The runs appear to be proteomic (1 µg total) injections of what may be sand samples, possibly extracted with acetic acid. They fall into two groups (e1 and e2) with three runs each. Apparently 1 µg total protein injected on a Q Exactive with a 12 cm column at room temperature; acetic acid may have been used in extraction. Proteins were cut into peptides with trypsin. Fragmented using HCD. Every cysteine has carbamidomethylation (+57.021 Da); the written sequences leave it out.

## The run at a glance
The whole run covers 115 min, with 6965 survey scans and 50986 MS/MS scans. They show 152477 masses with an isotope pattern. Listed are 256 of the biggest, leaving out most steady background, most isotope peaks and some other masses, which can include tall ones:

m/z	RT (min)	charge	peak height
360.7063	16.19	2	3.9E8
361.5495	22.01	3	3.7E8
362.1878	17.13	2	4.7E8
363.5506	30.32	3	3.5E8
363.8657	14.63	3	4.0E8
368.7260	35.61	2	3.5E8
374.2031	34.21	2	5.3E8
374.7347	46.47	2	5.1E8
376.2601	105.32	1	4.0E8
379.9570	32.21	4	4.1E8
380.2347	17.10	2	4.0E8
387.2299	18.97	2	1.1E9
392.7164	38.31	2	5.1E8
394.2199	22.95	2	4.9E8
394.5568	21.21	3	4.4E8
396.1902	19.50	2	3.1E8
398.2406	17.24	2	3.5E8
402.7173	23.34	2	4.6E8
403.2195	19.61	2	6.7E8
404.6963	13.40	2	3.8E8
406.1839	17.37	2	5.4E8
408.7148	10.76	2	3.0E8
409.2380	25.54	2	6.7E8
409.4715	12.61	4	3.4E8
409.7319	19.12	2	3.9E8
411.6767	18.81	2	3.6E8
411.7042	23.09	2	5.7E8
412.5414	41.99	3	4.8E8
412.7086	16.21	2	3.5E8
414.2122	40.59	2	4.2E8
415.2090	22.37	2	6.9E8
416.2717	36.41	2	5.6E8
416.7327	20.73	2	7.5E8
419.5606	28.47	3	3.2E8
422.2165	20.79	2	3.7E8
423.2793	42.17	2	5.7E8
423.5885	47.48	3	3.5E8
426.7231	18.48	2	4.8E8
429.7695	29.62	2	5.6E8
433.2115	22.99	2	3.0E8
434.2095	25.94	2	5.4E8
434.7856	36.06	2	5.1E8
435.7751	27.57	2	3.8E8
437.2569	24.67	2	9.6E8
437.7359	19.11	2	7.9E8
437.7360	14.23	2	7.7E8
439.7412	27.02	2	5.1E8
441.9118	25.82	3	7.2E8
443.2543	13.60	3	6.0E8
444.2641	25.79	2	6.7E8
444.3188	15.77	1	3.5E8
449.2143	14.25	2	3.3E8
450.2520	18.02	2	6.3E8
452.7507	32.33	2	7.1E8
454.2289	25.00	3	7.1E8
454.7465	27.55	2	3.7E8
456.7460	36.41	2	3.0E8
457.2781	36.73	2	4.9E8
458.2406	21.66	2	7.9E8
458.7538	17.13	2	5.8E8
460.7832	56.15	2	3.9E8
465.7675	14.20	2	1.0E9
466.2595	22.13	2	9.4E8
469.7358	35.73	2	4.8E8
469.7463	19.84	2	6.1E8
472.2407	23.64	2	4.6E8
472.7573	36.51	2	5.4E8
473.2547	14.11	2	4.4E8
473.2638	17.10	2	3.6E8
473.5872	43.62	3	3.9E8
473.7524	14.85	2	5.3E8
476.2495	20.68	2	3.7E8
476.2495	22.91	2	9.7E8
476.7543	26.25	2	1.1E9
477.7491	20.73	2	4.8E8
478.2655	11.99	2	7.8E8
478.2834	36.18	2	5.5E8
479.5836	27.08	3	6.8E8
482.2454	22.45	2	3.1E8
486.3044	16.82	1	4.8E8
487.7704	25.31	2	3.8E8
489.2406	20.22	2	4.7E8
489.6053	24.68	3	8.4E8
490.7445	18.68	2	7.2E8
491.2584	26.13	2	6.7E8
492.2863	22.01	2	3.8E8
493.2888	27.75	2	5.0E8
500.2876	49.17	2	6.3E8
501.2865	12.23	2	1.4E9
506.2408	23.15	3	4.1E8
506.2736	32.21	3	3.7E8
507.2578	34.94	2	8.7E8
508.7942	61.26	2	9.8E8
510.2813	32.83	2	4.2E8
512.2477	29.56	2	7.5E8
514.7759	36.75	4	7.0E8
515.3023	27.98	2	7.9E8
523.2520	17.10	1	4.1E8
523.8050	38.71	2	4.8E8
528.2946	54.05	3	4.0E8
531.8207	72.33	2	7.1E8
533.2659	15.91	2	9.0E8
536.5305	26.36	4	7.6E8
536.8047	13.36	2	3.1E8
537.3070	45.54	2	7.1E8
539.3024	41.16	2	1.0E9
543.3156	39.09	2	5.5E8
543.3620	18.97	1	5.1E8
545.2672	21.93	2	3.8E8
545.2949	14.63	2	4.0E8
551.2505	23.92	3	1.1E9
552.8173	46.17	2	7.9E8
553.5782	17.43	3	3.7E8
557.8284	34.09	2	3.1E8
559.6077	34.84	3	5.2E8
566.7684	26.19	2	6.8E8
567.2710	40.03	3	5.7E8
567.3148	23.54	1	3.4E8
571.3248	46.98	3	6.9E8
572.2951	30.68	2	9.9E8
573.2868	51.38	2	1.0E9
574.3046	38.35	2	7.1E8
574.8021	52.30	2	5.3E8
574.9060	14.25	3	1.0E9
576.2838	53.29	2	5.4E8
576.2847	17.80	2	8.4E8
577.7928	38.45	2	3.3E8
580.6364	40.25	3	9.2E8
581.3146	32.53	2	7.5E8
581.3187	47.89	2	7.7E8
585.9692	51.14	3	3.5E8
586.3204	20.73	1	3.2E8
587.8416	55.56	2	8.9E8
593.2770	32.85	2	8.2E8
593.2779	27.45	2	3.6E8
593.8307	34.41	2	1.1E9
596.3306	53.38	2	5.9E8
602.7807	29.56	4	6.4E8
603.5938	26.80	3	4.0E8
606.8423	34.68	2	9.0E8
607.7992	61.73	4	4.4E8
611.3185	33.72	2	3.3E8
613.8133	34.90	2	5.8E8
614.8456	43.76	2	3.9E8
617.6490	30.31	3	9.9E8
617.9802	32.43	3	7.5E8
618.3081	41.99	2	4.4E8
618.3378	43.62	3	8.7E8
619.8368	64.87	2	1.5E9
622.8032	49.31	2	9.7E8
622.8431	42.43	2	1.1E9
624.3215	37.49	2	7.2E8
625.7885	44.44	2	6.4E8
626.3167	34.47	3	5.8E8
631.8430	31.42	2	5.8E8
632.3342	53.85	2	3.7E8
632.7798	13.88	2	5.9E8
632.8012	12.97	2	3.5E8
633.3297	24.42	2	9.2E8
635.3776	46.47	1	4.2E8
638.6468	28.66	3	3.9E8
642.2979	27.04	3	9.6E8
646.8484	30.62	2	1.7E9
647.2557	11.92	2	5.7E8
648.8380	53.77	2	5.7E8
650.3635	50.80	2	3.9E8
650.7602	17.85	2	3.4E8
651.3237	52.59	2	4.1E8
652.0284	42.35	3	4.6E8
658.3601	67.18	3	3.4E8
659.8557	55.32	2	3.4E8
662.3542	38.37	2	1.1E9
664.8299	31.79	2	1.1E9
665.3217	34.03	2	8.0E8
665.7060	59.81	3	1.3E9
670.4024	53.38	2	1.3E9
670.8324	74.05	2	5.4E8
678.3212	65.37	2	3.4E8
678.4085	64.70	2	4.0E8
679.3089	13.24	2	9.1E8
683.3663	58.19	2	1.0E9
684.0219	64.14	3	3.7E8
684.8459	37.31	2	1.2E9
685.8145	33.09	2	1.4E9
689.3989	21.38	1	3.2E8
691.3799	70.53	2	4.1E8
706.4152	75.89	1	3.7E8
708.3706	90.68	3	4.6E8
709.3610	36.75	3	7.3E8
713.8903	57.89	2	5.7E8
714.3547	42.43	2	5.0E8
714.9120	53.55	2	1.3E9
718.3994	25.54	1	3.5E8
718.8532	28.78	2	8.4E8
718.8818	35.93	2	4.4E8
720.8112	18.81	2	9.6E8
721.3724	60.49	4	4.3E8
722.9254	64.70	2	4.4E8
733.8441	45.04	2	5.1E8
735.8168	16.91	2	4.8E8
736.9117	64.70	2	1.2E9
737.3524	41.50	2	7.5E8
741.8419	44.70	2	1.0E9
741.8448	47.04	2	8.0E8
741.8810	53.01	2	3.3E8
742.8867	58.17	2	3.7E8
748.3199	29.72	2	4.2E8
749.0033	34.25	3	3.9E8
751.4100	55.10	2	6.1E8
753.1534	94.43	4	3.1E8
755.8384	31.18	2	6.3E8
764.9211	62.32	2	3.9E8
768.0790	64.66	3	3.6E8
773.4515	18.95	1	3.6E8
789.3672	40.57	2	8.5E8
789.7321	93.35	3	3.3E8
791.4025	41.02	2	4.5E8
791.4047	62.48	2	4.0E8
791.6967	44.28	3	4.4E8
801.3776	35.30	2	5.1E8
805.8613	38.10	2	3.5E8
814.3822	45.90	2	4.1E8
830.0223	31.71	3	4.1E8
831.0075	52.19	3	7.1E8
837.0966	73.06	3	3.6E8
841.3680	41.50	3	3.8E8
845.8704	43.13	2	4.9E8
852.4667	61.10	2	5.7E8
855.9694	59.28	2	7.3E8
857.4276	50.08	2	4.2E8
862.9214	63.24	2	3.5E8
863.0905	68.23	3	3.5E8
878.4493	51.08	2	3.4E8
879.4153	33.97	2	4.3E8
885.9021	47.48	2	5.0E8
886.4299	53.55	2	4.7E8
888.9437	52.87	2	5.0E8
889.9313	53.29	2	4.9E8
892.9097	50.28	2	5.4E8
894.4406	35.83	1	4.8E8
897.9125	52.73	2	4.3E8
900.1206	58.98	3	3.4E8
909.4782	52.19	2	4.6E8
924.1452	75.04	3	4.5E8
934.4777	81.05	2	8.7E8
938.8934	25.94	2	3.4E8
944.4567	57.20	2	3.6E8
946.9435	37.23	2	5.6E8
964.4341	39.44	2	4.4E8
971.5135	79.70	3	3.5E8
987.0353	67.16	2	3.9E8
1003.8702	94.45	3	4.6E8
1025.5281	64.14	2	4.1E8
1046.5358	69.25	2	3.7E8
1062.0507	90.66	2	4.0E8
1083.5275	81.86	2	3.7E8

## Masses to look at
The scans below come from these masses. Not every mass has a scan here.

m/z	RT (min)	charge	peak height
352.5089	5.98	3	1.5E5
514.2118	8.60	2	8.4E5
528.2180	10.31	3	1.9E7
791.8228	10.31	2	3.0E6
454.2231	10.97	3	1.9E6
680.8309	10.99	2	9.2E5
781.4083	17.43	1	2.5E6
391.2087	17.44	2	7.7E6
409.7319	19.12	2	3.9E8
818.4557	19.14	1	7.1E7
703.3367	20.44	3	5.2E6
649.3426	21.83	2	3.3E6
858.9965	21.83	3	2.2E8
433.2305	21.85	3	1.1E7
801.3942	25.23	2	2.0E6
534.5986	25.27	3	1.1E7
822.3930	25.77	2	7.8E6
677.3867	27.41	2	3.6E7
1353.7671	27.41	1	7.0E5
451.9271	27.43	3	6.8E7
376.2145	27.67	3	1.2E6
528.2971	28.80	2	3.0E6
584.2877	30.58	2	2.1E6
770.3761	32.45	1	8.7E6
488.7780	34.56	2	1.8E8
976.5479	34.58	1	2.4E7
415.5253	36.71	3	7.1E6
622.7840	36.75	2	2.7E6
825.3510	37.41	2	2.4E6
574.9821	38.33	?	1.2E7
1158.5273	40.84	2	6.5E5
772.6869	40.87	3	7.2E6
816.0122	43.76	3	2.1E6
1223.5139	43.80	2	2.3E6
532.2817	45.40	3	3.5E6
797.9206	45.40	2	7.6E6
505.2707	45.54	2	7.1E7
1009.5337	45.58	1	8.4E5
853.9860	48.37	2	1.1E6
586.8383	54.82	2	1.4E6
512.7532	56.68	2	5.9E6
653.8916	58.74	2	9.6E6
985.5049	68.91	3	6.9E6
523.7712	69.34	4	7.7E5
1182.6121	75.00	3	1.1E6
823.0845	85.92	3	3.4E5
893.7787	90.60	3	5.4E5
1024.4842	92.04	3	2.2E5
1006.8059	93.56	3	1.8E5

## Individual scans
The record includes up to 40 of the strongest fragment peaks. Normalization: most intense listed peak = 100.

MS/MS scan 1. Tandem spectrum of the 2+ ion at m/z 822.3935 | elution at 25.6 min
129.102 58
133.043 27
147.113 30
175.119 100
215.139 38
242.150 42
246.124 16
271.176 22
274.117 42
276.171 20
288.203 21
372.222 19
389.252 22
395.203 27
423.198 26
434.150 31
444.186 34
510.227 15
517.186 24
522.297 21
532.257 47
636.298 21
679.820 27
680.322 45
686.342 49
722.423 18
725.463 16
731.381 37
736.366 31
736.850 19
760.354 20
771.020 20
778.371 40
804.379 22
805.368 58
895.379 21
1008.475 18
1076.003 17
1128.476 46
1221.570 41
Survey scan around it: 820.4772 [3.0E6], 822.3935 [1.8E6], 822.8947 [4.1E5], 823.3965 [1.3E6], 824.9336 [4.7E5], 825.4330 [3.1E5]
Peptide: GDIHSQQEICESLK [0.99]
Assigned peaks: 129.102 = y1-H2O, 133.043 = Imm-C(cam), 147.113 = y1, 395.203 = a4, 423.198 = b4, 510.227 = b5, 636.298 = y5, 679.820 = y11²⁺, 731.381 = y6-H2O, 736.366 = y12²⁺, 895.379 = b8, 1008.475 = b9, 1221.570 = y10

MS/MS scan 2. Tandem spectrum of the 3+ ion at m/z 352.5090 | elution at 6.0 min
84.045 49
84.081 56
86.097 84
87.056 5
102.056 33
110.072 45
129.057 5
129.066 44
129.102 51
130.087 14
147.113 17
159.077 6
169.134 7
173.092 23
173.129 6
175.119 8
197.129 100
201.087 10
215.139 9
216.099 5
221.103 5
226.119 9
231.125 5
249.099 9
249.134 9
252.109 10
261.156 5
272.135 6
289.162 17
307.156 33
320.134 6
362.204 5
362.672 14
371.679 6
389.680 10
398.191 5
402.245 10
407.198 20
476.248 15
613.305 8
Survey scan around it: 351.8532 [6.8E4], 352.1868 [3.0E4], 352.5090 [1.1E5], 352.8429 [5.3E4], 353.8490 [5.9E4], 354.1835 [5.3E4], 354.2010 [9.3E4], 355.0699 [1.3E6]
Peptide: EIAEHNTNK [0.99]
Assigned peaks: 84.045 = Imm-E-H2O, 84.081 = Imm-K-NH3, 86.097 = Imm-L/I, 87.056 = Imm-N, 102.056 = a1, 110.072 = Imm-H, 129.102 = y1-H2O, 130.087 = y1-NH3, 147.113 = y1, 173.092 = y3-NH3²⁺, 201.087 = internal AE, 215.139 = a2, 216.099 = internal NT, 252.109 = internal HN, 261.156 = y2, 307.156 = y5²⁺, 362.204 = y3, 362.672 = y6-H2O²⁺, 371.679 = y6²⁺, 398.191 = b7²⁺, 407.198 = y7²⁺, 476.248 = y4, 613.305 = y5

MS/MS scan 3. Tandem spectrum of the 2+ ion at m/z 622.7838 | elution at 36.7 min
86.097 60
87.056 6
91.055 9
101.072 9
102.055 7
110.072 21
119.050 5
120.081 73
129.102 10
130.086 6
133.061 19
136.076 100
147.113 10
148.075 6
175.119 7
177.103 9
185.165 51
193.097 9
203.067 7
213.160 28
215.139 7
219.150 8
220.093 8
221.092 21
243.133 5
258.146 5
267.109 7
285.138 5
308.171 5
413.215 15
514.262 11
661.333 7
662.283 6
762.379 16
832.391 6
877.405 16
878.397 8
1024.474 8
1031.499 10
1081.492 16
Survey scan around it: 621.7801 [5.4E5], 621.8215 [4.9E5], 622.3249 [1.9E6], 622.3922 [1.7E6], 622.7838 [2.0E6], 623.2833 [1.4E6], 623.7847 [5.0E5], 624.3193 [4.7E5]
Peptide: YGFDTFTHEK [0.99]
Assigned peaks: 102.055 = Imm-E, 110.072 = Imm-H, 120.081 = Imm-F, 129.102 = y1-H2O, 130.086 = y1-NH3, 136.076 = Imm-Y, 147.113 = y1, 193.097 = a2, 221.092 = b2, 258.146 = y2-H2O, 267.109 = internal HE, 413.215 = y3, 514.262 = y4, 661.333 = y5, 762.379 = y6, 877.405 = y7, 1024.474 = y8, 1081.492 = y9

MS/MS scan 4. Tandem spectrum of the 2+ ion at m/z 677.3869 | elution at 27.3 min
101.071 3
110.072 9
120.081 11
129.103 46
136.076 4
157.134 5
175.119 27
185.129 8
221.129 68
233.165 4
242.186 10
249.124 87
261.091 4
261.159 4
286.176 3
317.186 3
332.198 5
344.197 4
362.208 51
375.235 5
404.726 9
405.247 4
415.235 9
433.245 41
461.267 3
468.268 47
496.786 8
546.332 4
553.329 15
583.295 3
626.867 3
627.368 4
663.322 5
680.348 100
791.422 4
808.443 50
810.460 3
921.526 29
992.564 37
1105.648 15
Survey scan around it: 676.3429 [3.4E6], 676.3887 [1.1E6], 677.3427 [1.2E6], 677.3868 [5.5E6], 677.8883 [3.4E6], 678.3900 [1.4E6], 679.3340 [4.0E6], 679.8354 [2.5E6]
Peptide: TFIAIKPDGVHR [0.99]
Assigned peaks: 110.072 = Imm-H, 120.081 = Imm-F, 157.134 = internal IA-CO, 175.119 = y1, 185.129 = internal IA, 221.129 = a2, 233.165 = internal FI-CO, 242.186 = internal IK, 249.124 = b2, 261.159 = internal FI, 332.198 = internal FIA, 344.197 = b3-H2O, 362.208 = b3, 404.726 = y7²⁺, 405.247 = a4, 415.235 = b4-H2O, 433.245 = b4, 461.267 = y8²⁺, 468.268 = y4, 496.786 = y9²⁺, 546.332 = b5, 553.329 = y10²⁺, 583.295 = y5, 626.867 = y11²⁺, 627.368 = y11²⁺ isotope, 663.322 = y6-NH3, 680.348 = y6, 791.422 = y7-NH3, 808.443 = y7, 921.526 = y8, 992.564 = y9, 1105.648 = y10

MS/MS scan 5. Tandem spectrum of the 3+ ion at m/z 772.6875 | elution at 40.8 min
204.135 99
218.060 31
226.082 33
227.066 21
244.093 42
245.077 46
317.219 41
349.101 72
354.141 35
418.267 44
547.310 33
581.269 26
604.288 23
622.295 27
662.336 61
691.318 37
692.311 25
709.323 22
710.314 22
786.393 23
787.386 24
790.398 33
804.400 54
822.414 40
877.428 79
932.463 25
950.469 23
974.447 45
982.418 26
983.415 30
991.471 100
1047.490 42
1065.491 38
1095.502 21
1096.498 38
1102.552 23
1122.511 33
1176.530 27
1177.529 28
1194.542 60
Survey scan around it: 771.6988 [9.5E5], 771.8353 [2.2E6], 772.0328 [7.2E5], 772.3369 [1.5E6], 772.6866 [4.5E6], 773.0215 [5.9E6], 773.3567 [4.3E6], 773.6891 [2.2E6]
Peptide: ENQIHSLQDEMNSQDETIGK [0.99]
Assigned peaks: 204.135 = y2, 226.082 = b2-H2O, 227.066 = b2-NH3, 244.093 = b2, 245.077 = internal DE, 317.219 = y3, 354.141 = b3-H2O, 418.267 = y4, 547.310 = y5, 604.288 = b5-H2O, 622.295 = b5, 662.336 = y6, 691.318 = b6-H2O, 709.323 = b6, 790.398 = y7, 804.400 = b7-H2O, 822.414 = b7, 877.428 = y8, 932.463 = b8-H2O, 950.469 = b8, 974.447 = y9-NH3, 991.471 = y9, 1047.490 = b9-H2O, 1065.491 = b9, 1122.511 = y10, 1176.530 = b10-H2O, 1177.529 = b10-H2O isotope, 1194.542 = b10

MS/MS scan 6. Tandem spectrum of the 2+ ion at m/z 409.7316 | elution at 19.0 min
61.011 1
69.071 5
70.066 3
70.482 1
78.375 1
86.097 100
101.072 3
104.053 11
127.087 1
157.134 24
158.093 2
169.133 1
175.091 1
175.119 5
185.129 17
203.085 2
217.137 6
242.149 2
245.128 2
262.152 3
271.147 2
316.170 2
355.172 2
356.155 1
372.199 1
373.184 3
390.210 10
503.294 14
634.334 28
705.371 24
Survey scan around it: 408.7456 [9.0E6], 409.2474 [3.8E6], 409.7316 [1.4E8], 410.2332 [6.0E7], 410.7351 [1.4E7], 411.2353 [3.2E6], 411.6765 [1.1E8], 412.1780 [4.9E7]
Peptide: IAMIQSR [0.99]
Assigned peaks: 86.097 = Imm-L/I, 101.072 = Imm-Q, 104.053 = Imm-M, 157.134 = a2, 158.093 = y1-NH3, 175.091 = internal AM-CO, 175.119 = y1, 185.129 = b2, 203.085 = internal AM, 242.149 = internal IQ, 245.128 = y2-NH3, 262.152 = y2, 316.170 = b3, 372.199 = y3-H2O, 373.184 = y3-NH3, 390.210 = y3, 503.294 = y4, 634.334 = y5, 705.371 = y6

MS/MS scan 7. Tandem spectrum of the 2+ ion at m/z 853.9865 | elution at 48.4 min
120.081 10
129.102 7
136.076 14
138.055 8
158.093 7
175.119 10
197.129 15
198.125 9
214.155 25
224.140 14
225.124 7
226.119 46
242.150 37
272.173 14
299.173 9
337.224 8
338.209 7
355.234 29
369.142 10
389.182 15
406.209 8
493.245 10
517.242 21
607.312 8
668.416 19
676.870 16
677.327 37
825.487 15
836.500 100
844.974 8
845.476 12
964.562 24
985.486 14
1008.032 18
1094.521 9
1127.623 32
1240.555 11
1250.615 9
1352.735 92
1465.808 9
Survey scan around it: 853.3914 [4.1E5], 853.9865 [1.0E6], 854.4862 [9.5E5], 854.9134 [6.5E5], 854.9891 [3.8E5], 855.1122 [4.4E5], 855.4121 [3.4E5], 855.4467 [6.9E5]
Peptide: QLLPQYQPAPVTVPR [0.99]
Assigned peaks: 136.076 = Imm-Y, 158.093 = y1-NH3, 175.119 = y1, 197.129 = internal PV, 198.125 = internal PQ-CO, 214.155 = a2, 224.140 = b2-H2O, 225.124 = b2-NH3, 226.119 = internal PQ, 242.150 = b2, 272.173 = y2, 337.224 = b3-H2O, 338.209 = b3-NH3, 355.234 = b3, 389.182 = internal PQY, 517.242 = internal PQYQ, 668.416 = y6, 676.870 = y12²⁺, 836.500 = y8, 844.974 = prec-H2O²⁺, 845.476 = prec-NH3²⁺, 964.562 = y9, 1127.623 = y10, 1352.735 = y12, 1465.808 = y13

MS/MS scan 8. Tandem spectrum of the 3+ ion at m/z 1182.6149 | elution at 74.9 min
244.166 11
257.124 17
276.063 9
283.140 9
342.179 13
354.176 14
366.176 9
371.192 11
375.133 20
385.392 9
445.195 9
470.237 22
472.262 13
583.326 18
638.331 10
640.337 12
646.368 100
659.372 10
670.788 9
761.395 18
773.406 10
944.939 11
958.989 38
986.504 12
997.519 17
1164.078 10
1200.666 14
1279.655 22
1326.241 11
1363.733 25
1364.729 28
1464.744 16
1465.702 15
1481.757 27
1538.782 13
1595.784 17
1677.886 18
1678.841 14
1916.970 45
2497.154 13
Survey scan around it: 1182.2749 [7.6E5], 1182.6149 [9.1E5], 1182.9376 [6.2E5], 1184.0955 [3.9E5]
Peptide: NVQQLGFEDIEIQIPQQVANPNAHVDPNIFR via the M+2 peak [0.85]
Assigned peaks: 257.124 = internal QQ, 283.140 = internal ANP, 342.179 = b3, 354.176 = internal PQQ, 371.192 = internal EIQ, 470.237 = b4, 583.326 = b5, 640.337 = b6, 646.368 = y5, 761.395 = y6, 773.406 = y14-H2O²⁺, 958.989 = y17²⁺, 997.519 = y8, 1279.655 = y11, 1464.744 = y13, 1916.970 = y17

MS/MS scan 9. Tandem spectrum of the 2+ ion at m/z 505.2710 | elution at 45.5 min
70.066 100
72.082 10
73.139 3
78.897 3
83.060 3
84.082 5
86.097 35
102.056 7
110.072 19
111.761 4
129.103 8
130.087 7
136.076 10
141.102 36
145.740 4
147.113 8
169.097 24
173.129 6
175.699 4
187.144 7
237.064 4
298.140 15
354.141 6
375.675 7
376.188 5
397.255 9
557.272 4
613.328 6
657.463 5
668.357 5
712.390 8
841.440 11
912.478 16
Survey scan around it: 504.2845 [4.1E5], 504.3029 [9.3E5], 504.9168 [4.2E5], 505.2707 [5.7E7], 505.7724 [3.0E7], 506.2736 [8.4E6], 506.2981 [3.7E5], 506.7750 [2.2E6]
Peptide: PAEVSEHLK [0.99]
Assigned peaks: 70.066 = Imm-P, 72.082 = Imm-V, 84.082 = Imm-K-NH3, 86.097 = Imm-L/I, 102.056 = Imm-E, 110.072 = Imm-H, 129.103 = y1-H2O, 130.087 = y1-NH3, 141.102 = a2, 147.113 = y1, 169.097 = b2, 298.140 = b3, 354.141 = internal SEH, 375.675 = b7²⁺, 397.255 = y3, 613.328 = y5, 841.440 = y7, 912.478 = y8

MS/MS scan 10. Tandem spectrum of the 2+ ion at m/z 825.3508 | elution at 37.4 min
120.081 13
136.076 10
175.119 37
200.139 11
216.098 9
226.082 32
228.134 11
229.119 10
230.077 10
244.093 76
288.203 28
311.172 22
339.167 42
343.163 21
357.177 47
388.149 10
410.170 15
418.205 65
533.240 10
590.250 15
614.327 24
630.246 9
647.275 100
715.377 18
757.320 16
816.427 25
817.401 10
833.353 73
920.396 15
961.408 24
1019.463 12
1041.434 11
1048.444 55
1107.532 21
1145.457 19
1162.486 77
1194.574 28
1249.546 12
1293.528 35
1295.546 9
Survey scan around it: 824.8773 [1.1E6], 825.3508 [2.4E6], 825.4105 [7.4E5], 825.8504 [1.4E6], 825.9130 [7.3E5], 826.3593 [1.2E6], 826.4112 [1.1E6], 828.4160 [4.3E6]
Peptide: ENLMNSQWGGDGGER [0.99]
Assigned peaks: 175.119 = y1, 200.139 = internal NL-CO, 216.098 = a2, 226.082 = b2-H2O, 228.134 = internal NL, 230.077 = internal GGD, 244.093 = b2, 339.167 = b3-H2O, 357.177 = b3, 418.205 = y4, 590.250 = y6, 630.246 = y7-NH3, 647.275 = y7, 833.353 = y8, 961.408 = y9, 1048.444 = y10, 1145.457 = y11-NH3, 1162.486 = y11, 1293.528 = y12
Probably mixed in: IDNLSYQTTPNDLR, charge 2, m/z 825.41; its peaks: 229.119 = b2, 288.203 = y2, 343.163 = b3, 614.327 = y5, 715.377 = y6, 816.427 = y7, 1194.574 = y10

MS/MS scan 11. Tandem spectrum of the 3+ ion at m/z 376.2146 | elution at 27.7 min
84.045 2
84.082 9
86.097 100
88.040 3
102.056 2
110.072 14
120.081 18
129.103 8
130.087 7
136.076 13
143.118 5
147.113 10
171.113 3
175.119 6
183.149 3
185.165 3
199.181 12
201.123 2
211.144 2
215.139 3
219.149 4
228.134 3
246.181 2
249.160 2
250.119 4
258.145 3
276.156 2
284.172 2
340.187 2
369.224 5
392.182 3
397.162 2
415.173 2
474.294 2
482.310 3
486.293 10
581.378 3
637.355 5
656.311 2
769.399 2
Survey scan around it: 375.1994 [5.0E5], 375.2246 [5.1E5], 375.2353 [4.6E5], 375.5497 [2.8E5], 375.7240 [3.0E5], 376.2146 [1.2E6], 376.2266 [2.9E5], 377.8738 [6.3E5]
Peptide: LLNYHPLEK [0.90]
Assigned peaks: 84.045 = Imm-E-H2O, 84.082 = Imm-K-NH3, 86.097 = Imm-L/I, 102.056 = Imm-E, 110.072 = Imm-H, 129.103 = y1-H2O, 130.087 = y1-NH3, 136.076 = Imm-Y, 147.113 = y1, 183.149 = internal PL-CO, 199.181 = a2, 211.144 = internal PL, 228.134 = internal LN, 258.145 = y2-H2O, 276.156 = y2, 340.187 = internal PLE, 415.173 = internal NYH, 486.293 = y4, 769.399 = y6-NH3

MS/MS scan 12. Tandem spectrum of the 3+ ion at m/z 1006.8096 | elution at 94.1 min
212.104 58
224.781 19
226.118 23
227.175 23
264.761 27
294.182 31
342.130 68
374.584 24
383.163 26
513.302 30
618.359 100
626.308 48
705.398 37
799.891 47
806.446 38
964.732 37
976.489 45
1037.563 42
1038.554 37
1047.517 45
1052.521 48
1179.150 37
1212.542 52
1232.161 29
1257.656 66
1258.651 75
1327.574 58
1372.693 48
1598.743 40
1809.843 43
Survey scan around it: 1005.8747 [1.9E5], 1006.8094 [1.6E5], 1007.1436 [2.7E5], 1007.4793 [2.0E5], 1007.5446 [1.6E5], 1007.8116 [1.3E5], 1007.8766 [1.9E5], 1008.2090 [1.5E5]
Peptide: ILANPQSVVDMFVNYDCDMTSPNLFK [0.90]
Assigned peaks: 227.175 = b2, 294.182 = y2, 618.359 = y5, 705.398 = y6, 806.446 = y7, 1037.563 = b10, 1052.521 = y9, 1212.542 = y10, 1327.574 = y11

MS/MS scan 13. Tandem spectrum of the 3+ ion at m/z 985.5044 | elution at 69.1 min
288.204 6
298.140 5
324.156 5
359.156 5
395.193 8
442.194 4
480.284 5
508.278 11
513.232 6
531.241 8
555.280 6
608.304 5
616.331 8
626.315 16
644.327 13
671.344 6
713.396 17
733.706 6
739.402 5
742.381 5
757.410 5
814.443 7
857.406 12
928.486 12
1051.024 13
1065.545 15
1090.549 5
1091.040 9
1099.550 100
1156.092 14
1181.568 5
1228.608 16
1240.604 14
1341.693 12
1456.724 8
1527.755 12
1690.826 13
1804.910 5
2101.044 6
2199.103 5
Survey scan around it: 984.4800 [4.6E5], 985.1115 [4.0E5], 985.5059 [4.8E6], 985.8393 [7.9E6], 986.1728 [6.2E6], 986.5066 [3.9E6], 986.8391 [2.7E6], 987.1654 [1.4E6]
Peptide: IATSDGVLPPEALYADIYHNTPAQEIR [0.99]
Assigned peaks: 288.204 = y2, 298.140 = internal PEA, 324.156 = internal PPE, 359.156 = internal SDGV, 395.193 = internal PPEA, 508.278 = internal PPEAL, 616.331 = a7, 626.315 = b7-H2O, 644.327 = b7, 671.344 = y11²⁺, 713.396 = y6, 739.402 = b8-H2O, 757.410 = b8, 814.443 = y7, 928.486 = y8, 1051.024 = y18²⁺, 1065.545 = y9, 1090.549 = y19-H2O²⁺, 1091.040 = y19-NH3²⁺, 1099.550 = y19²⁺, 1156.092 = y20²⁺, 1228.608 = y10, 1341.693 = y11, 1456.724 = y12, 1527.755 = y13, 1690.826 = y14, 2101.044 = y18

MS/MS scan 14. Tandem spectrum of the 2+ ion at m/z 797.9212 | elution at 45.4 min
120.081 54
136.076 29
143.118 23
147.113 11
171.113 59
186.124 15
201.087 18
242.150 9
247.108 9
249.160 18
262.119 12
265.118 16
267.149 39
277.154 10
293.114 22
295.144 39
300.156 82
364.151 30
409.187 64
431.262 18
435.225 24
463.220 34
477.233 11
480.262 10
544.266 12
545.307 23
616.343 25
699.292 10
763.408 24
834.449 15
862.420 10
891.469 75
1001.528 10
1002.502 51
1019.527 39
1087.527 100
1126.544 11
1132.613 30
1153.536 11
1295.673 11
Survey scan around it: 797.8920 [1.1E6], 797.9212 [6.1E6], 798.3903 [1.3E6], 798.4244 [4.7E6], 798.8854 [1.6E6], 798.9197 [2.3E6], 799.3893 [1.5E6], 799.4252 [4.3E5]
Peptide: VAEYIQGAFANGNIK [0.90]
Assigned peaks: 120.081 = Imm-F, 136.076 = Imm-Y, 143.118 = a2, 147.113 = y1, 171.113 = b2, 201.087 = internal AE, 242.150 = internal IQ, 249.160 = internal YI-CO, 265.118 = internal EY-CO, 277.154 = internal YI, 293.114 = internal EY, 300.156 = b3, 364.151 = internal AEY, 431.262 = y4, 435.225 = a4, 463.220 = b4, 477.233 = internal AEYI, 545.307 = y5, 616.343 = y6, 763.408 = y7, 834.449 = y8, 891.469 = y9, 1002.502 = y10-NH3, 1019.527 = y10, 1132.613 = y11, 1295.673 = y12

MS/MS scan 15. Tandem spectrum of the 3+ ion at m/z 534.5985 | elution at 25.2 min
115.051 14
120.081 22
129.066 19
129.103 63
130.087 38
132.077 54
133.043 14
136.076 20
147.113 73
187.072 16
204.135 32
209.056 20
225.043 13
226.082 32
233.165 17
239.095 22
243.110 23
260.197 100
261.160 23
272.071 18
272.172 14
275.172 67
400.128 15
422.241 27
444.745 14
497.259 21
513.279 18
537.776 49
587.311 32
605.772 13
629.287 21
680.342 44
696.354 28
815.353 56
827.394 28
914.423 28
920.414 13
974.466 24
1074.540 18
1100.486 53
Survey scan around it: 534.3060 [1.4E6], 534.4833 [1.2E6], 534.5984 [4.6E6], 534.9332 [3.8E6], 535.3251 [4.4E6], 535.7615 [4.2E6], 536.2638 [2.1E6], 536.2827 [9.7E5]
Peptide: NQGEVGEIREDDLK [0.99]
Assigned peaks: 129.103 = y1-H2O, 130.087 = y1-NH3, 147.113 = y1, 226.082 = b2-NH3, 243.110 = b2, 260.197 = y2, 444.745 = y7²⁺, 537.776 = y9²⁺, 587.311 = y10²⁺, 605.772 = b11-NH3²⁺, 680.342 = y12²⁺, 827.394 = b8, 1074.540 = y9

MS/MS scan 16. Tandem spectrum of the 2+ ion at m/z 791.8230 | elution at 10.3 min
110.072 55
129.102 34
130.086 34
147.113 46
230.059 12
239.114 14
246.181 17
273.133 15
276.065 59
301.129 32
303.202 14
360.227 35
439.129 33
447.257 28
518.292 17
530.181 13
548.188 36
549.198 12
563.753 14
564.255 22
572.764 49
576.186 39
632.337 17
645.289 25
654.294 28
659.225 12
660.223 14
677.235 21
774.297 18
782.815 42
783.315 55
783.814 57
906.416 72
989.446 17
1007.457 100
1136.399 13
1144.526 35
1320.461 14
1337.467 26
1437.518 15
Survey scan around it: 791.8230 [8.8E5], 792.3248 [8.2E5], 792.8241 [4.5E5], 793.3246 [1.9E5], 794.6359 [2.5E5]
Peptide: CDYHTNCNASGGVK [0.99]
Assigned peaks: 110.072 = Imm-H, 129.102 = y1-H2O, 130.086 = y1-NH3, 147.113 = y1, 239.114 = internal HT, 246.181 = y2, 273.133 = internal YH-CO, 276.065 = b2, 301.129 = internal YH, 303.202 = y3, 360.227 = y4, 439.129 = b3, 447.257 = y5, 518.292 = y6, 563.753 = y11-H2O²⁺, 564.255 = y11-NH3²⁺, 572.764 = y11²⁺, 576.186 = b4, 632.337 = y7, 645.289 = y12-H2O²⁺, 654.294 = y12²⁺, 659.225 = b5-H2O, 660.223 = b12-H2O²⁺, 677.235 = b5, 782.815 = prec-H2O²⁺, 783.315 = prec-NH3²⁺, 783.814 = prec-NH3²⁺ isotope, 906.416 = y9, 989.446 = y10-H2O, 1007.457 = y10, 1136.399 = b9, 1144.526 = y11, 1337.467 = b12

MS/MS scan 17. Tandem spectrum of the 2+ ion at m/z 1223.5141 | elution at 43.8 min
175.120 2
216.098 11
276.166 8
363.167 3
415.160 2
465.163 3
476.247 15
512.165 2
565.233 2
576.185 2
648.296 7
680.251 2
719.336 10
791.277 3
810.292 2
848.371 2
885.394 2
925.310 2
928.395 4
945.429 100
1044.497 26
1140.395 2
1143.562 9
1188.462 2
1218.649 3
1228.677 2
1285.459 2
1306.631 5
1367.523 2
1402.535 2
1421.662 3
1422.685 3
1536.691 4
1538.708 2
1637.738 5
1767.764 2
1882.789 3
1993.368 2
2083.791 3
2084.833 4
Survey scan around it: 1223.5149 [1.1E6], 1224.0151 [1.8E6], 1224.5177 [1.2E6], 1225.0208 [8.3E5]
Peptide: SQFSDDETDDYVVPEAGDAETR [0.99]
Assigned peaks: 175.120 = y1, 216.098 = b2, 276.166 = y2, 363.167 = b3, 465.163 = internal FSDD, 476.247 = y4, 565.233 = b5, 648.296 = y6, 680.251 = b6, 719.336 = y7, 791.277 = b7-H2O, 848.371 = y8, 928.395 = y9-NH3, 945.429 = y9, 1044.497 = y10, 1140.395 = b10, 1143.562 = y11, 1285.459 = b11-H2O, 1306.631 = y12, 1402.535 = b12, 1421.662 = y13, 1536.691 = y14, 1637.738 = y15

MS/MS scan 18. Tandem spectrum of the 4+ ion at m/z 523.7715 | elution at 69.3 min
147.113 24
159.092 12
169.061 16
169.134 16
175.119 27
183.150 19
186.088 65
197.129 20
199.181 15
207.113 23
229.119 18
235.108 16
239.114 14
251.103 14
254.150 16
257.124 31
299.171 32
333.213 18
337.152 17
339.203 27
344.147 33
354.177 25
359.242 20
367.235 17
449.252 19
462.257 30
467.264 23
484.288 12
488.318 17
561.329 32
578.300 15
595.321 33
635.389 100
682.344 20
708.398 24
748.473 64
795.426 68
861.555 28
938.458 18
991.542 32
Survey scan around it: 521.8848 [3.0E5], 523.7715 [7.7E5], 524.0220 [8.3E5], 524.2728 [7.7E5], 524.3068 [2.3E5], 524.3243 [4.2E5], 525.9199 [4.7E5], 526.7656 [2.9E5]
Peptide: QQPLQLDDYPVSFVESVK [0.99]
Assigned peaks: 147.113 = y1, 239.114 = b2-H2O, 257.124 = b2, 333.213 = y3, 337.152 = b3-NH3, 339.203 = internal QPL, 344.147 = internal LDD, 354.177 = b3, 449.252 = b4-H2O, 462.257 = y4, 467.264 = b4, 561.329 = y5, 578.300 = b5-NH3, 595.321 = b5, 682.344 = internal PLQLDD, 708.398 = b6, 795.426 = y7, 938.458 = b8, 991.542 = y9

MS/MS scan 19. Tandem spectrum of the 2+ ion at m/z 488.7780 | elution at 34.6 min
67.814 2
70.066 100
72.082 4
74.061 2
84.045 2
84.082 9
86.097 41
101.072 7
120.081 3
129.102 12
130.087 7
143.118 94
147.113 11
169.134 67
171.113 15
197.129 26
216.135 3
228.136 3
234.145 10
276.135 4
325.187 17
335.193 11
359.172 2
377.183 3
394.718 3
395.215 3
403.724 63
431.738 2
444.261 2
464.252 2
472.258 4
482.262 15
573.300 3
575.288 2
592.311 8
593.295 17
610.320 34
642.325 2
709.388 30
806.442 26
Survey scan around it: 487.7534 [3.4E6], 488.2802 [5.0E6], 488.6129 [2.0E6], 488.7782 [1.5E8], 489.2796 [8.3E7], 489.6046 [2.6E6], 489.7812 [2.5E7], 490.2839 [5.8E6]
Peptide: GLPVQFTSK [0.99]
Assigned peaks: 70.066 = Imm-P, 72.082 = Imm-V, 74.061 = Imm-T, 84.045 = Imm-Q-NH3, 84.082 = Imm-K-NH3, 86.097 = Imm-L/I, 101.072 = Imm-Q, 120.081 = Imm-F, 129.102 = y1-H2O, 130.087 = y1-NH3, 143.118 = a2, 147.113 = y1, 169.134 = internal PV-CO, 171.113 = b2, 197.129 = internal PV, 216.135 = y2-H2O, 228.136 = internal VQ, 234.145 = y2, 276.135 = internal QF, 325.187 = internal PVQ, 335.193 = y3, 359.172 = internal QFT-H2O, 377.183 = internal QFT, 394.718 = y7-H2O²⁺, 395.215 = y7-NH3²⁺, 403.724 = y7²⁺, 464.252 = y4-H2O, 472.258 = internal PVQF, 482.262 = y4, 573.300 = internal PVQFT, 592.311 = y5-H2O, 593.295 = y5-NH3, 610.320 = y5, 709.388 = y6, 806.442 = y7

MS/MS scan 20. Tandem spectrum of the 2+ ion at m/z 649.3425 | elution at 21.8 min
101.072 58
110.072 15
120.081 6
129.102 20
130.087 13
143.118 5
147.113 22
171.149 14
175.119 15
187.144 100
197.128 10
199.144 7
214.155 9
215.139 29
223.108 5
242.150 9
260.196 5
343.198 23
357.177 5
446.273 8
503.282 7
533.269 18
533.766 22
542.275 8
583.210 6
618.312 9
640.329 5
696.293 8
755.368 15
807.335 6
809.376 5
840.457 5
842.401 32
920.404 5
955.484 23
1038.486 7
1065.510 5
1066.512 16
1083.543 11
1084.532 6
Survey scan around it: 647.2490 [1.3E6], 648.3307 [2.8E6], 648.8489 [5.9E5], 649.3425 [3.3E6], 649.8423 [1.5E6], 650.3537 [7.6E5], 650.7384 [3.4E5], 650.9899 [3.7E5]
Peptide: TLQLSHDENLK [0.99]
Assigned peaks: 101.072 = Imm-Q, 110.072 = Imm-H, 129.102 = y1-H2O, 130.087 = y1-NH3, 147.113 = y1, 187.144 = a2, 197.128 = b2-H2O, 214.155 = internal LQ-CO, 215.139 = b2, 242.150 = internal LQ, 260.196 = y2, 343.198 = b3, 357.177 = internal ENL, 503.282 = y4, 533.269 = y9-H2O²⁺, 533.766 = y9-NH3²⁺, 542.275 = y9²⁺, 618.312 = y5, 755.368 = y6, 842.401 = y7, 955.484 = y8, 1038.486 = b9, 1066.512 = y9-NH3, 1083.543 = y9

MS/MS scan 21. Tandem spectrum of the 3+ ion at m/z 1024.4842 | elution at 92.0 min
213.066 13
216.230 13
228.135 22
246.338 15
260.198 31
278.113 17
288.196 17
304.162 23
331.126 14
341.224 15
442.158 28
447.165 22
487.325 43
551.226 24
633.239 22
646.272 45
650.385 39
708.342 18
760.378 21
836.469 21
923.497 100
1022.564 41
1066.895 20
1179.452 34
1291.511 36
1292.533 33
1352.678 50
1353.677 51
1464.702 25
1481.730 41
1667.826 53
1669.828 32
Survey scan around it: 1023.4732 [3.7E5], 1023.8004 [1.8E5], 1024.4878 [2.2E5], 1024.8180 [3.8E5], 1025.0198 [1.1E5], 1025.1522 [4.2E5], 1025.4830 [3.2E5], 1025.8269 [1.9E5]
Peptide: ATNCWGNMENLISVETNDVSWYNILK [0.90]
Assigned peaks: 228.135 = internal NL, 260.198 = y2, 278.113 = internal YN, 331.126 = internal TND, 447.165 = b4, 487.325 = y4, 551.226 = internal SWYN, 633.239 = b5, 650.385 = y5, 836.469 = y6, 923.497 = y7, 1022.564 = y8, 1291.511 = b11, 1352.678 = y11, 1353.677 = y11 isotope, 1464.702 = y12-NH3, 1481.730 = y12, 1667.826 = y14

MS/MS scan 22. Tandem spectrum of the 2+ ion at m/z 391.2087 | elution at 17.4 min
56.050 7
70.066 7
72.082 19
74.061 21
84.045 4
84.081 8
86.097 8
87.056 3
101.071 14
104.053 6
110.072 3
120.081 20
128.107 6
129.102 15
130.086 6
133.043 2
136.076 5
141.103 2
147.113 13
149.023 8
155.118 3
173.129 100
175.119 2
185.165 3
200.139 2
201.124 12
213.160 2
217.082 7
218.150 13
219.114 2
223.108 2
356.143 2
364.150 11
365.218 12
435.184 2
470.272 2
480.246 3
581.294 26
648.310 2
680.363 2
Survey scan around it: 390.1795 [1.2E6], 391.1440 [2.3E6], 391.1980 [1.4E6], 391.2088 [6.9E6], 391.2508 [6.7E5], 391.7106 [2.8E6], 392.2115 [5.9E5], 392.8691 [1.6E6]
Peptide: TVTDFAK [0.99]
Assigned peaks: 72.082 = Imm-V, 74.061 = a1, 84.081 = Imm-K-NH3, 120.081 = Imm-F, 129.102 = y1-H2O, 130.086 = y1-NH3, 147.113 = y1, 173.129 = a2, 200.139 = y2-H2O, 201.124 = b2, 217.082 = internal TD, 218.150 = y2, 219.114 = internal FA, 364.150 = internal TDF, 365.218 = y3, 480.246 = y4, 581.294 = y5, 680.363 = y6

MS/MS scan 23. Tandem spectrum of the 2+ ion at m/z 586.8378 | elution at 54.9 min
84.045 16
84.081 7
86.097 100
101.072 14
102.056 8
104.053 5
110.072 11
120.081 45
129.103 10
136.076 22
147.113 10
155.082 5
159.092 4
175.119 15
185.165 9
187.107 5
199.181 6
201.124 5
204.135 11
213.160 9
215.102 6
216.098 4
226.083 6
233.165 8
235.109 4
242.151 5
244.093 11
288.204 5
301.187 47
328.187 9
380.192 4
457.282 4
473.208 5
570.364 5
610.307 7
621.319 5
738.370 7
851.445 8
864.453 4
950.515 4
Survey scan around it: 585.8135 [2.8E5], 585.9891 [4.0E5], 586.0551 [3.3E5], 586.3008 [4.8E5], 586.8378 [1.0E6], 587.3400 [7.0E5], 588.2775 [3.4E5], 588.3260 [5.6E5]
Peptide: QDVFLLGVPGK [0.99]
Assigned peaks: 84.045 = Imm-Q-NH3, 84.081 = Imm-K-NH3, 86.097 = Imm-L/I, 101.072 = a1, 120.081 = Imm-F, 129.103 = y1-H2O, 147.113 = y1, 155.082 = internal PG, 187.107 = y2-NH3, 204.135 = y2, 215.102 = internal DV, 216.098 = a2, 226.083 = b2-H2O, 244.093 = b2, 301.187 = y3, 457.282 = y5, 473.208 = b4-NH3, 570.364 = y6

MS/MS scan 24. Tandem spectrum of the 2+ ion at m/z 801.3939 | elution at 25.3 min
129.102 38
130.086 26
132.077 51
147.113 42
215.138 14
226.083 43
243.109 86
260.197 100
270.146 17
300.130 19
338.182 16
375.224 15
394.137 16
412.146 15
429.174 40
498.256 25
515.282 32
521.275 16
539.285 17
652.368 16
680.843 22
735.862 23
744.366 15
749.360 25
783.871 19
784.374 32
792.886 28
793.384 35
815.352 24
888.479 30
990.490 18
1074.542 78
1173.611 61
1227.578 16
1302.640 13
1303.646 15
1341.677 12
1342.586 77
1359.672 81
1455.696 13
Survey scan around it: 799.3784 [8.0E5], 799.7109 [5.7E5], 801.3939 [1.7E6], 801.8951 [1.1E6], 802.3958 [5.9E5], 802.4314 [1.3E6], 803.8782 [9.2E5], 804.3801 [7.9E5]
The same neutral mass as scan 15, at another charge and at about the same time. Shared peaks include that scan's b2, y1, y2 and y9.
Peptide: NQGEVGEIREDDLK [0.99]
Assigned peaks: 129.102 = y1-H2O, 130.086 = y1-NH3, 147.113 = y1, 226.083 = b2-NH3, 243.109 = b2, 260.197 = y2, 300.130 = b3, 375.224 = y3, 412.146 = b4-NH3, 429.174 = b4, 735.862 = y13-NH3²⁺, 744.366 = y13²⁺, 792.886 = prec-NH3²⁺, 793.384 = prec-NH3²⁺ isotope, 888.479 = y7, 1074.542 = y9, 1173.611 = y10, 1302.640 = y11, 1303.646 = y11 isotope, 1341.677 = y12-H2O, 1342.586 = b12, 1359.672 = y12

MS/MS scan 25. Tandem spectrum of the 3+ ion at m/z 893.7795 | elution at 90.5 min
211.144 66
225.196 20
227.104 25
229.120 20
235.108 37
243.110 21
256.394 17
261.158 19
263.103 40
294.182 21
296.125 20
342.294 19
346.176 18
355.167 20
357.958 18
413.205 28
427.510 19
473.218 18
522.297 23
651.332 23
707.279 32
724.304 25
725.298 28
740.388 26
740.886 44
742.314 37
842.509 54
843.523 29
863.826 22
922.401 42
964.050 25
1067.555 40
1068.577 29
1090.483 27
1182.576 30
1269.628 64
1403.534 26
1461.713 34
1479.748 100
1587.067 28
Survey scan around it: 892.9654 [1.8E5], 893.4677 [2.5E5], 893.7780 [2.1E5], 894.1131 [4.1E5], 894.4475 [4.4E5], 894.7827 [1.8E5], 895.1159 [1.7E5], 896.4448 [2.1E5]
Peptide: QNPESWPTFLPLSDTTTLEEVFK [0.90]
Assigned peaks: 243.110 = b2, 294.182 = y2, 346.176 = internal PTF, 413.205 = internal PLSD, 522.297 = y4, 651.332 = y5, 724.304 = b6-H2O, 725.298 = b6-NH3, 740.388 = y13²⁺, 740.886 = y13²⁺ isotope, 742.314 = b6, 922.401 = b8-H2O, 1067.555 = y9, 1182.576 = y10, 1269.628 = y11, 1479.748 = y13

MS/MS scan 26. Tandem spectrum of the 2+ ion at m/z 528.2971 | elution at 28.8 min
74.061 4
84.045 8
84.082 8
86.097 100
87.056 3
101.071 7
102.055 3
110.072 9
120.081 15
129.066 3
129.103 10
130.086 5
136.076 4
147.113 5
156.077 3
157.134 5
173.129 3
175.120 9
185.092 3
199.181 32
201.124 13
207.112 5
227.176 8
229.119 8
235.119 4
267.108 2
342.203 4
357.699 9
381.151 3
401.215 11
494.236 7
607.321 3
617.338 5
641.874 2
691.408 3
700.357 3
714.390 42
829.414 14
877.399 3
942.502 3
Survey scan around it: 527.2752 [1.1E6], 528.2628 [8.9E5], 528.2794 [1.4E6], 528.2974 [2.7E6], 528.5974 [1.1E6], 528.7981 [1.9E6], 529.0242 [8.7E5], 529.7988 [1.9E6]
Peptide: IIDPSQNLR [0.99]
Assigned peaks: 84.045 = Imm-Q-NH3, 86.097 = Imm-L/I, 87.056 = Imm-N, 101.071 = Imm-Q, 175.120 = y1, 185.092 = internal PS, 199.181 = a2, 201.124 = internal ID-CO, 227.176 = b2, 229.119 = internal ID, 342.203 = b3, 357.699 = y6²⁺, 617.338 = y5, 714.390 = y6, 829.414 = y7, 942.502 = y8

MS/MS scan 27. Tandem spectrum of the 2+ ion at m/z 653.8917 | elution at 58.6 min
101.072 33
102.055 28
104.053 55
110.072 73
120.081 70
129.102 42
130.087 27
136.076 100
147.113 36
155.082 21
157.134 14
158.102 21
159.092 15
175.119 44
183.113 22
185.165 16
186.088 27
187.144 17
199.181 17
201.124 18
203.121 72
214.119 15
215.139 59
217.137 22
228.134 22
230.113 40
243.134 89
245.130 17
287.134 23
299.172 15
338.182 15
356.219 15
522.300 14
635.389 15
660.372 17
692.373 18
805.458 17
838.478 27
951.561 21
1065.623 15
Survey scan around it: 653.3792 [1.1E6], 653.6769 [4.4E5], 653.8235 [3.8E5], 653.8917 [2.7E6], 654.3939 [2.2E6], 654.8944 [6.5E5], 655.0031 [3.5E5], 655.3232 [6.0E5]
Peptide: no reliable match

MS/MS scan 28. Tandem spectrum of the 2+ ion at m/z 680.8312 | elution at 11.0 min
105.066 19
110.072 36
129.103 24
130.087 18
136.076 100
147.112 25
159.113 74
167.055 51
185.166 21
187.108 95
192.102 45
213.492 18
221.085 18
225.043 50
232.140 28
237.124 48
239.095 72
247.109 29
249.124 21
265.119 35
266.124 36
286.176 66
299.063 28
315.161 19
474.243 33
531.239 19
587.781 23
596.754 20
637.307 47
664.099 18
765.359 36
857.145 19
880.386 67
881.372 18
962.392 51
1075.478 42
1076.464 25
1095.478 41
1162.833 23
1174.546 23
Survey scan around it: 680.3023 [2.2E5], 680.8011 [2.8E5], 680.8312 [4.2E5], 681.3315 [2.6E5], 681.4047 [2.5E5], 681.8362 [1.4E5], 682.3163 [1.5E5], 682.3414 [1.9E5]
Peptide: SVVLSSHQESCK [0.90]
Assigned peaks: 110.072 = Imm-H, 129.103 = y1-H2O, 130.087 = y1-NH3, 147.112 = y1, 159.113 = a2, 187.108 = b2, 286.176 = b3, 587.781 = y10²⁺, 637.307 = y11²⁺, 962.392 = y8, 1075.478 = y9, 1174.546 = y10
Probably mixed in: YTSQDQYNQGR, charge 2, m/z 680.30; its peaks: 232.140 = y2, 265.119 = b2, 474.243 = y4, 765.359 = y6, 880.386 = y7, 1095.478 = y9

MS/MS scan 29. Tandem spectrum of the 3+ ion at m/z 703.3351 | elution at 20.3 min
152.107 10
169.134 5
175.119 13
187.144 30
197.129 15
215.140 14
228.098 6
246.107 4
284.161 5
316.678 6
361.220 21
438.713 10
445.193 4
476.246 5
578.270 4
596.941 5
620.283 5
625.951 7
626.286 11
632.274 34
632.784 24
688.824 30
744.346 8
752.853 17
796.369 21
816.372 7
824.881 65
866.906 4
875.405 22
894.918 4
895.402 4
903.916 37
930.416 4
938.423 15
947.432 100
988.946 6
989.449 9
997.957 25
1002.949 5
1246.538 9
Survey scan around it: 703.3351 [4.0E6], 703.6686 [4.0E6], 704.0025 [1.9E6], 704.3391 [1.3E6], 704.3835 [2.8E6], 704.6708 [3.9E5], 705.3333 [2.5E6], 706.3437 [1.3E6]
Peptide: LTSGTGSQLGNTDEDRDSVR [0.99]
Assigned peaks: 175.119 = y1, 187.144 = a2, 197.129 = b2-H2O, 215.140 = b2, 228.098 = internal TSG-H2O, 246.107 = internal TSG, 284.161 = b3-H2O, 316.678 = y5²⁺, 361.220 = y3, 438.713 = y7²⁺, 476.246 = y4, 688.824 = y12²⁺, 744.346 = y13-NH3²⁺, 752.853 = y13²⁺, 796.369 = y14²⁺, 816.372 = y15-NH3²⁺, 824.881 = y15²⁺, 875.405 = y16²⁺, 894.918 = y17-H2O²⁺, 895.402 = y17-NH3²⁺, 903.916 = y17²⁺, 938.423 = y18-H2O²⁺, 947.432 = y18²⁺, 988.946 = y19-H2O²⁺, 989.449 = y19-NH3²⁺, 997.957 = y19²⁺, 1246.538 = y11-NH3

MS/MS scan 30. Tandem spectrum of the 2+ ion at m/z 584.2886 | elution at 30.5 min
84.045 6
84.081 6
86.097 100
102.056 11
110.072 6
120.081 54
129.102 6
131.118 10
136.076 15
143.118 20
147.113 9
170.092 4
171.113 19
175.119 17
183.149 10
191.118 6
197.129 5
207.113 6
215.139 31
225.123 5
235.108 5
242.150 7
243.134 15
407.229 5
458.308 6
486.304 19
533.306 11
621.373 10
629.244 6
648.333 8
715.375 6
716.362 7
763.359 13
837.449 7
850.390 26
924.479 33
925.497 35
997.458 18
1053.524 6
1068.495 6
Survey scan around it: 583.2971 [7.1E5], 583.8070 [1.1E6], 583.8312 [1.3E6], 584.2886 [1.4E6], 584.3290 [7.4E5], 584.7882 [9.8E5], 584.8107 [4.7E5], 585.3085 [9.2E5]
Peptide: VAFSDDSALSR [0.99]
Assigned peaks: 86.097 = Imm-L/I, 120.081 = Imm-F, 143.118 = a2, 171.113 = b2, 175.119 = y1, 207.113 = internal FS-CO, 235.108 = internal FS, 533.306 = y5, 648.333 = y6, 763.359 = y7, 850.390 = y8, 997.458 = y9, 1068.495 = y10
Probably mixed in: LESSEYAIVR, charge 2, m/z 583.81; its peaks: 243.134 = b2, 458.308 = y4, 621.373 = y5, 837.449 = y7, 924.479 = y8, 1053.524 = y9

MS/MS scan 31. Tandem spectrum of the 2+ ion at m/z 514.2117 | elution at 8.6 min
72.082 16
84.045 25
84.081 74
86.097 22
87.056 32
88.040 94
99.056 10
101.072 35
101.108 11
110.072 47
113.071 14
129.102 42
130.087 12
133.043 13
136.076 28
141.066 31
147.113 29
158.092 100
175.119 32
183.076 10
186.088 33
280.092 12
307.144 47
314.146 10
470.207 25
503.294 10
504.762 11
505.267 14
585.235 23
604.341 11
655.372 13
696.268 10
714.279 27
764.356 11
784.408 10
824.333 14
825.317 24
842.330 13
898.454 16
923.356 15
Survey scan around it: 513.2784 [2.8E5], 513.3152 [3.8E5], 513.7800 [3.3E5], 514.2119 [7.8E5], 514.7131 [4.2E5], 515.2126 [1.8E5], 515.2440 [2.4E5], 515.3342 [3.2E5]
Peptide: NAQEDYCK [0.99]
Assigned peaks: 84.045 = Imm-E-H2O, 84.081 = Imm-K-NH3, 87.056 = a1, 88.040 = Imm-D, 101.072 = Imm-Q, 101.108 = Imm-K, 129.102 = y1-H2O, 130.087 = y1-NH3, 133.043 = Imm-C(cam), 136.076 = Imm-Y, 147.113 = y1, 158.092 = a2, 186.088 = b2, 307.144 = y2, 314.146 = b3, 470.207 = y3, 585.235 = y4, 696.268 = y5-H2O, 714.279 = y5, 824.333 = y6-H2O, 825.317 = y6-NH3, 842.330 = y6

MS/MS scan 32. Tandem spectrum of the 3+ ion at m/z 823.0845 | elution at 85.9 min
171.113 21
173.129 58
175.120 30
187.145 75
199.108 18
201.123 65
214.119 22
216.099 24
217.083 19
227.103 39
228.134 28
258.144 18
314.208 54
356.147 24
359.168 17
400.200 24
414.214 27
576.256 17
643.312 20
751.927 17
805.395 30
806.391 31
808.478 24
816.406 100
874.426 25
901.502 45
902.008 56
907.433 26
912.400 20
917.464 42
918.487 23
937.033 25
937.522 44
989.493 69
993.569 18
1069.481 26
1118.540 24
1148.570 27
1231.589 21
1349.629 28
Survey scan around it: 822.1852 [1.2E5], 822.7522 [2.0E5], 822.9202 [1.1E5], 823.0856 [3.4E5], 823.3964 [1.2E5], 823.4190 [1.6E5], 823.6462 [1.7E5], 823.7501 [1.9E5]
Peptide: SILLFTAWWSESQTPSEDLQK via the M+1 peak [0.60]
Assigned peaks: 173.129 = a2, 201.123 = b2, 258.144 = y2-NH3, 314.208 = b3, 359.168 = internal TAW, 400.200 = y7-NH3²⁺, 816.406 = y7, 917.464 = y8

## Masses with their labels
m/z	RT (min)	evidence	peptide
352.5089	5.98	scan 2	EIAEHNTNK
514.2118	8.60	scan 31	NAQEDYCK
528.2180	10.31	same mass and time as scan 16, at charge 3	CDYHTNCNASGGVK
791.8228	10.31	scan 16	CDYHTNCNASGGVK
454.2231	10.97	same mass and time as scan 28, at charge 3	SVVLSSHQESCK
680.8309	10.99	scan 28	SVVLSSHQESCK
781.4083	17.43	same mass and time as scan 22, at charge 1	TVTDFAK
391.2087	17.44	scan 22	TVTDFAK
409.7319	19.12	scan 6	IAMIQSR
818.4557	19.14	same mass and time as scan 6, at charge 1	IAMIQSR
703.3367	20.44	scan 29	LTSGTGSQLGNTDEDRDSVR
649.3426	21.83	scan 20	TLQLSHDENLK
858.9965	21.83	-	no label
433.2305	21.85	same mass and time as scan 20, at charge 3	TLQLSHDENLK
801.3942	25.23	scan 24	NQGEVGEIREDDLK
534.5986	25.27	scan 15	NQGEVGEIREDDLK
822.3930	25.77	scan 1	GDIHSQQEICESLK
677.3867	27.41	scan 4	TFIAIKPDGVHR
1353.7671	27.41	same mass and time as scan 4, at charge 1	TFIAIKPDGVHR
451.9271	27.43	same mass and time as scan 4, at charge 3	TFIAIKPDGVHR
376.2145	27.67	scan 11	LLNYHPLEK
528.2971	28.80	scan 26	IIDPSQNLR
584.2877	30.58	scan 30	VAFSDDSALSR
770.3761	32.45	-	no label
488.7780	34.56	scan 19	GLPVQFTSK
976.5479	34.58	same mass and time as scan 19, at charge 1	GLPVQFTSK
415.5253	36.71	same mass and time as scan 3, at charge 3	YGFDTFTHEK
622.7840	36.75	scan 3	YGFDTFTHEK
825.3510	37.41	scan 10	ENLMNSQWGGDGGER
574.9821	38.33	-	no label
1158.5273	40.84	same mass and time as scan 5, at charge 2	ENQIHSLQDEMNSQDETIGK
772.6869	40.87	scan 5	ENQIHSLQDEMNSQDETIGK
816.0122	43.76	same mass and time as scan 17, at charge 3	SQFSDDETDDYVVPEAGDAETR
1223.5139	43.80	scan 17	SQFSDDETDDYVVPEAGDAETR
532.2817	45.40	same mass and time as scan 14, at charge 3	VAEYIQGAFANGNIK
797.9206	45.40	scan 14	VAEYIQGAFANGNIK
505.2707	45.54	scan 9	PAEVSEHLK
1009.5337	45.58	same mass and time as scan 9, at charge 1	PAEVSEHLK
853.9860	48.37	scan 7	QLLPQYQPAPVTVPR
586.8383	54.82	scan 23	QDVFLLGVPGK
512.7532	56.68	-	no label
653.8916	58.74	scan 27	no label
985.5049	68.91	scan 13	IATSDGVLPPEALYADIYHNTPAQEIR
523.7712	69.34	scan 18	QQPLQLDDYPVSFVESVK
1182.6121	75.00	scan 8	NVQQLGFEDIEIQIPQQVANPNAHVDPNIFR via the M+2 peak
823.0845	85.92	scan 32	SILLFTAWWSESQTPSEDLQK via the M+1 peak (uncertain)
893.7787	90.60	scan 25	QNPESWPTFLPLSDTTTLEEVFK
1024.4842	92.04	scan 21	ATNCWGNMENLISVETNDVSWYNILK
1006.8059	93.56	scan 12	ILANPQSVVDMFVNYDCDMTSPNLFK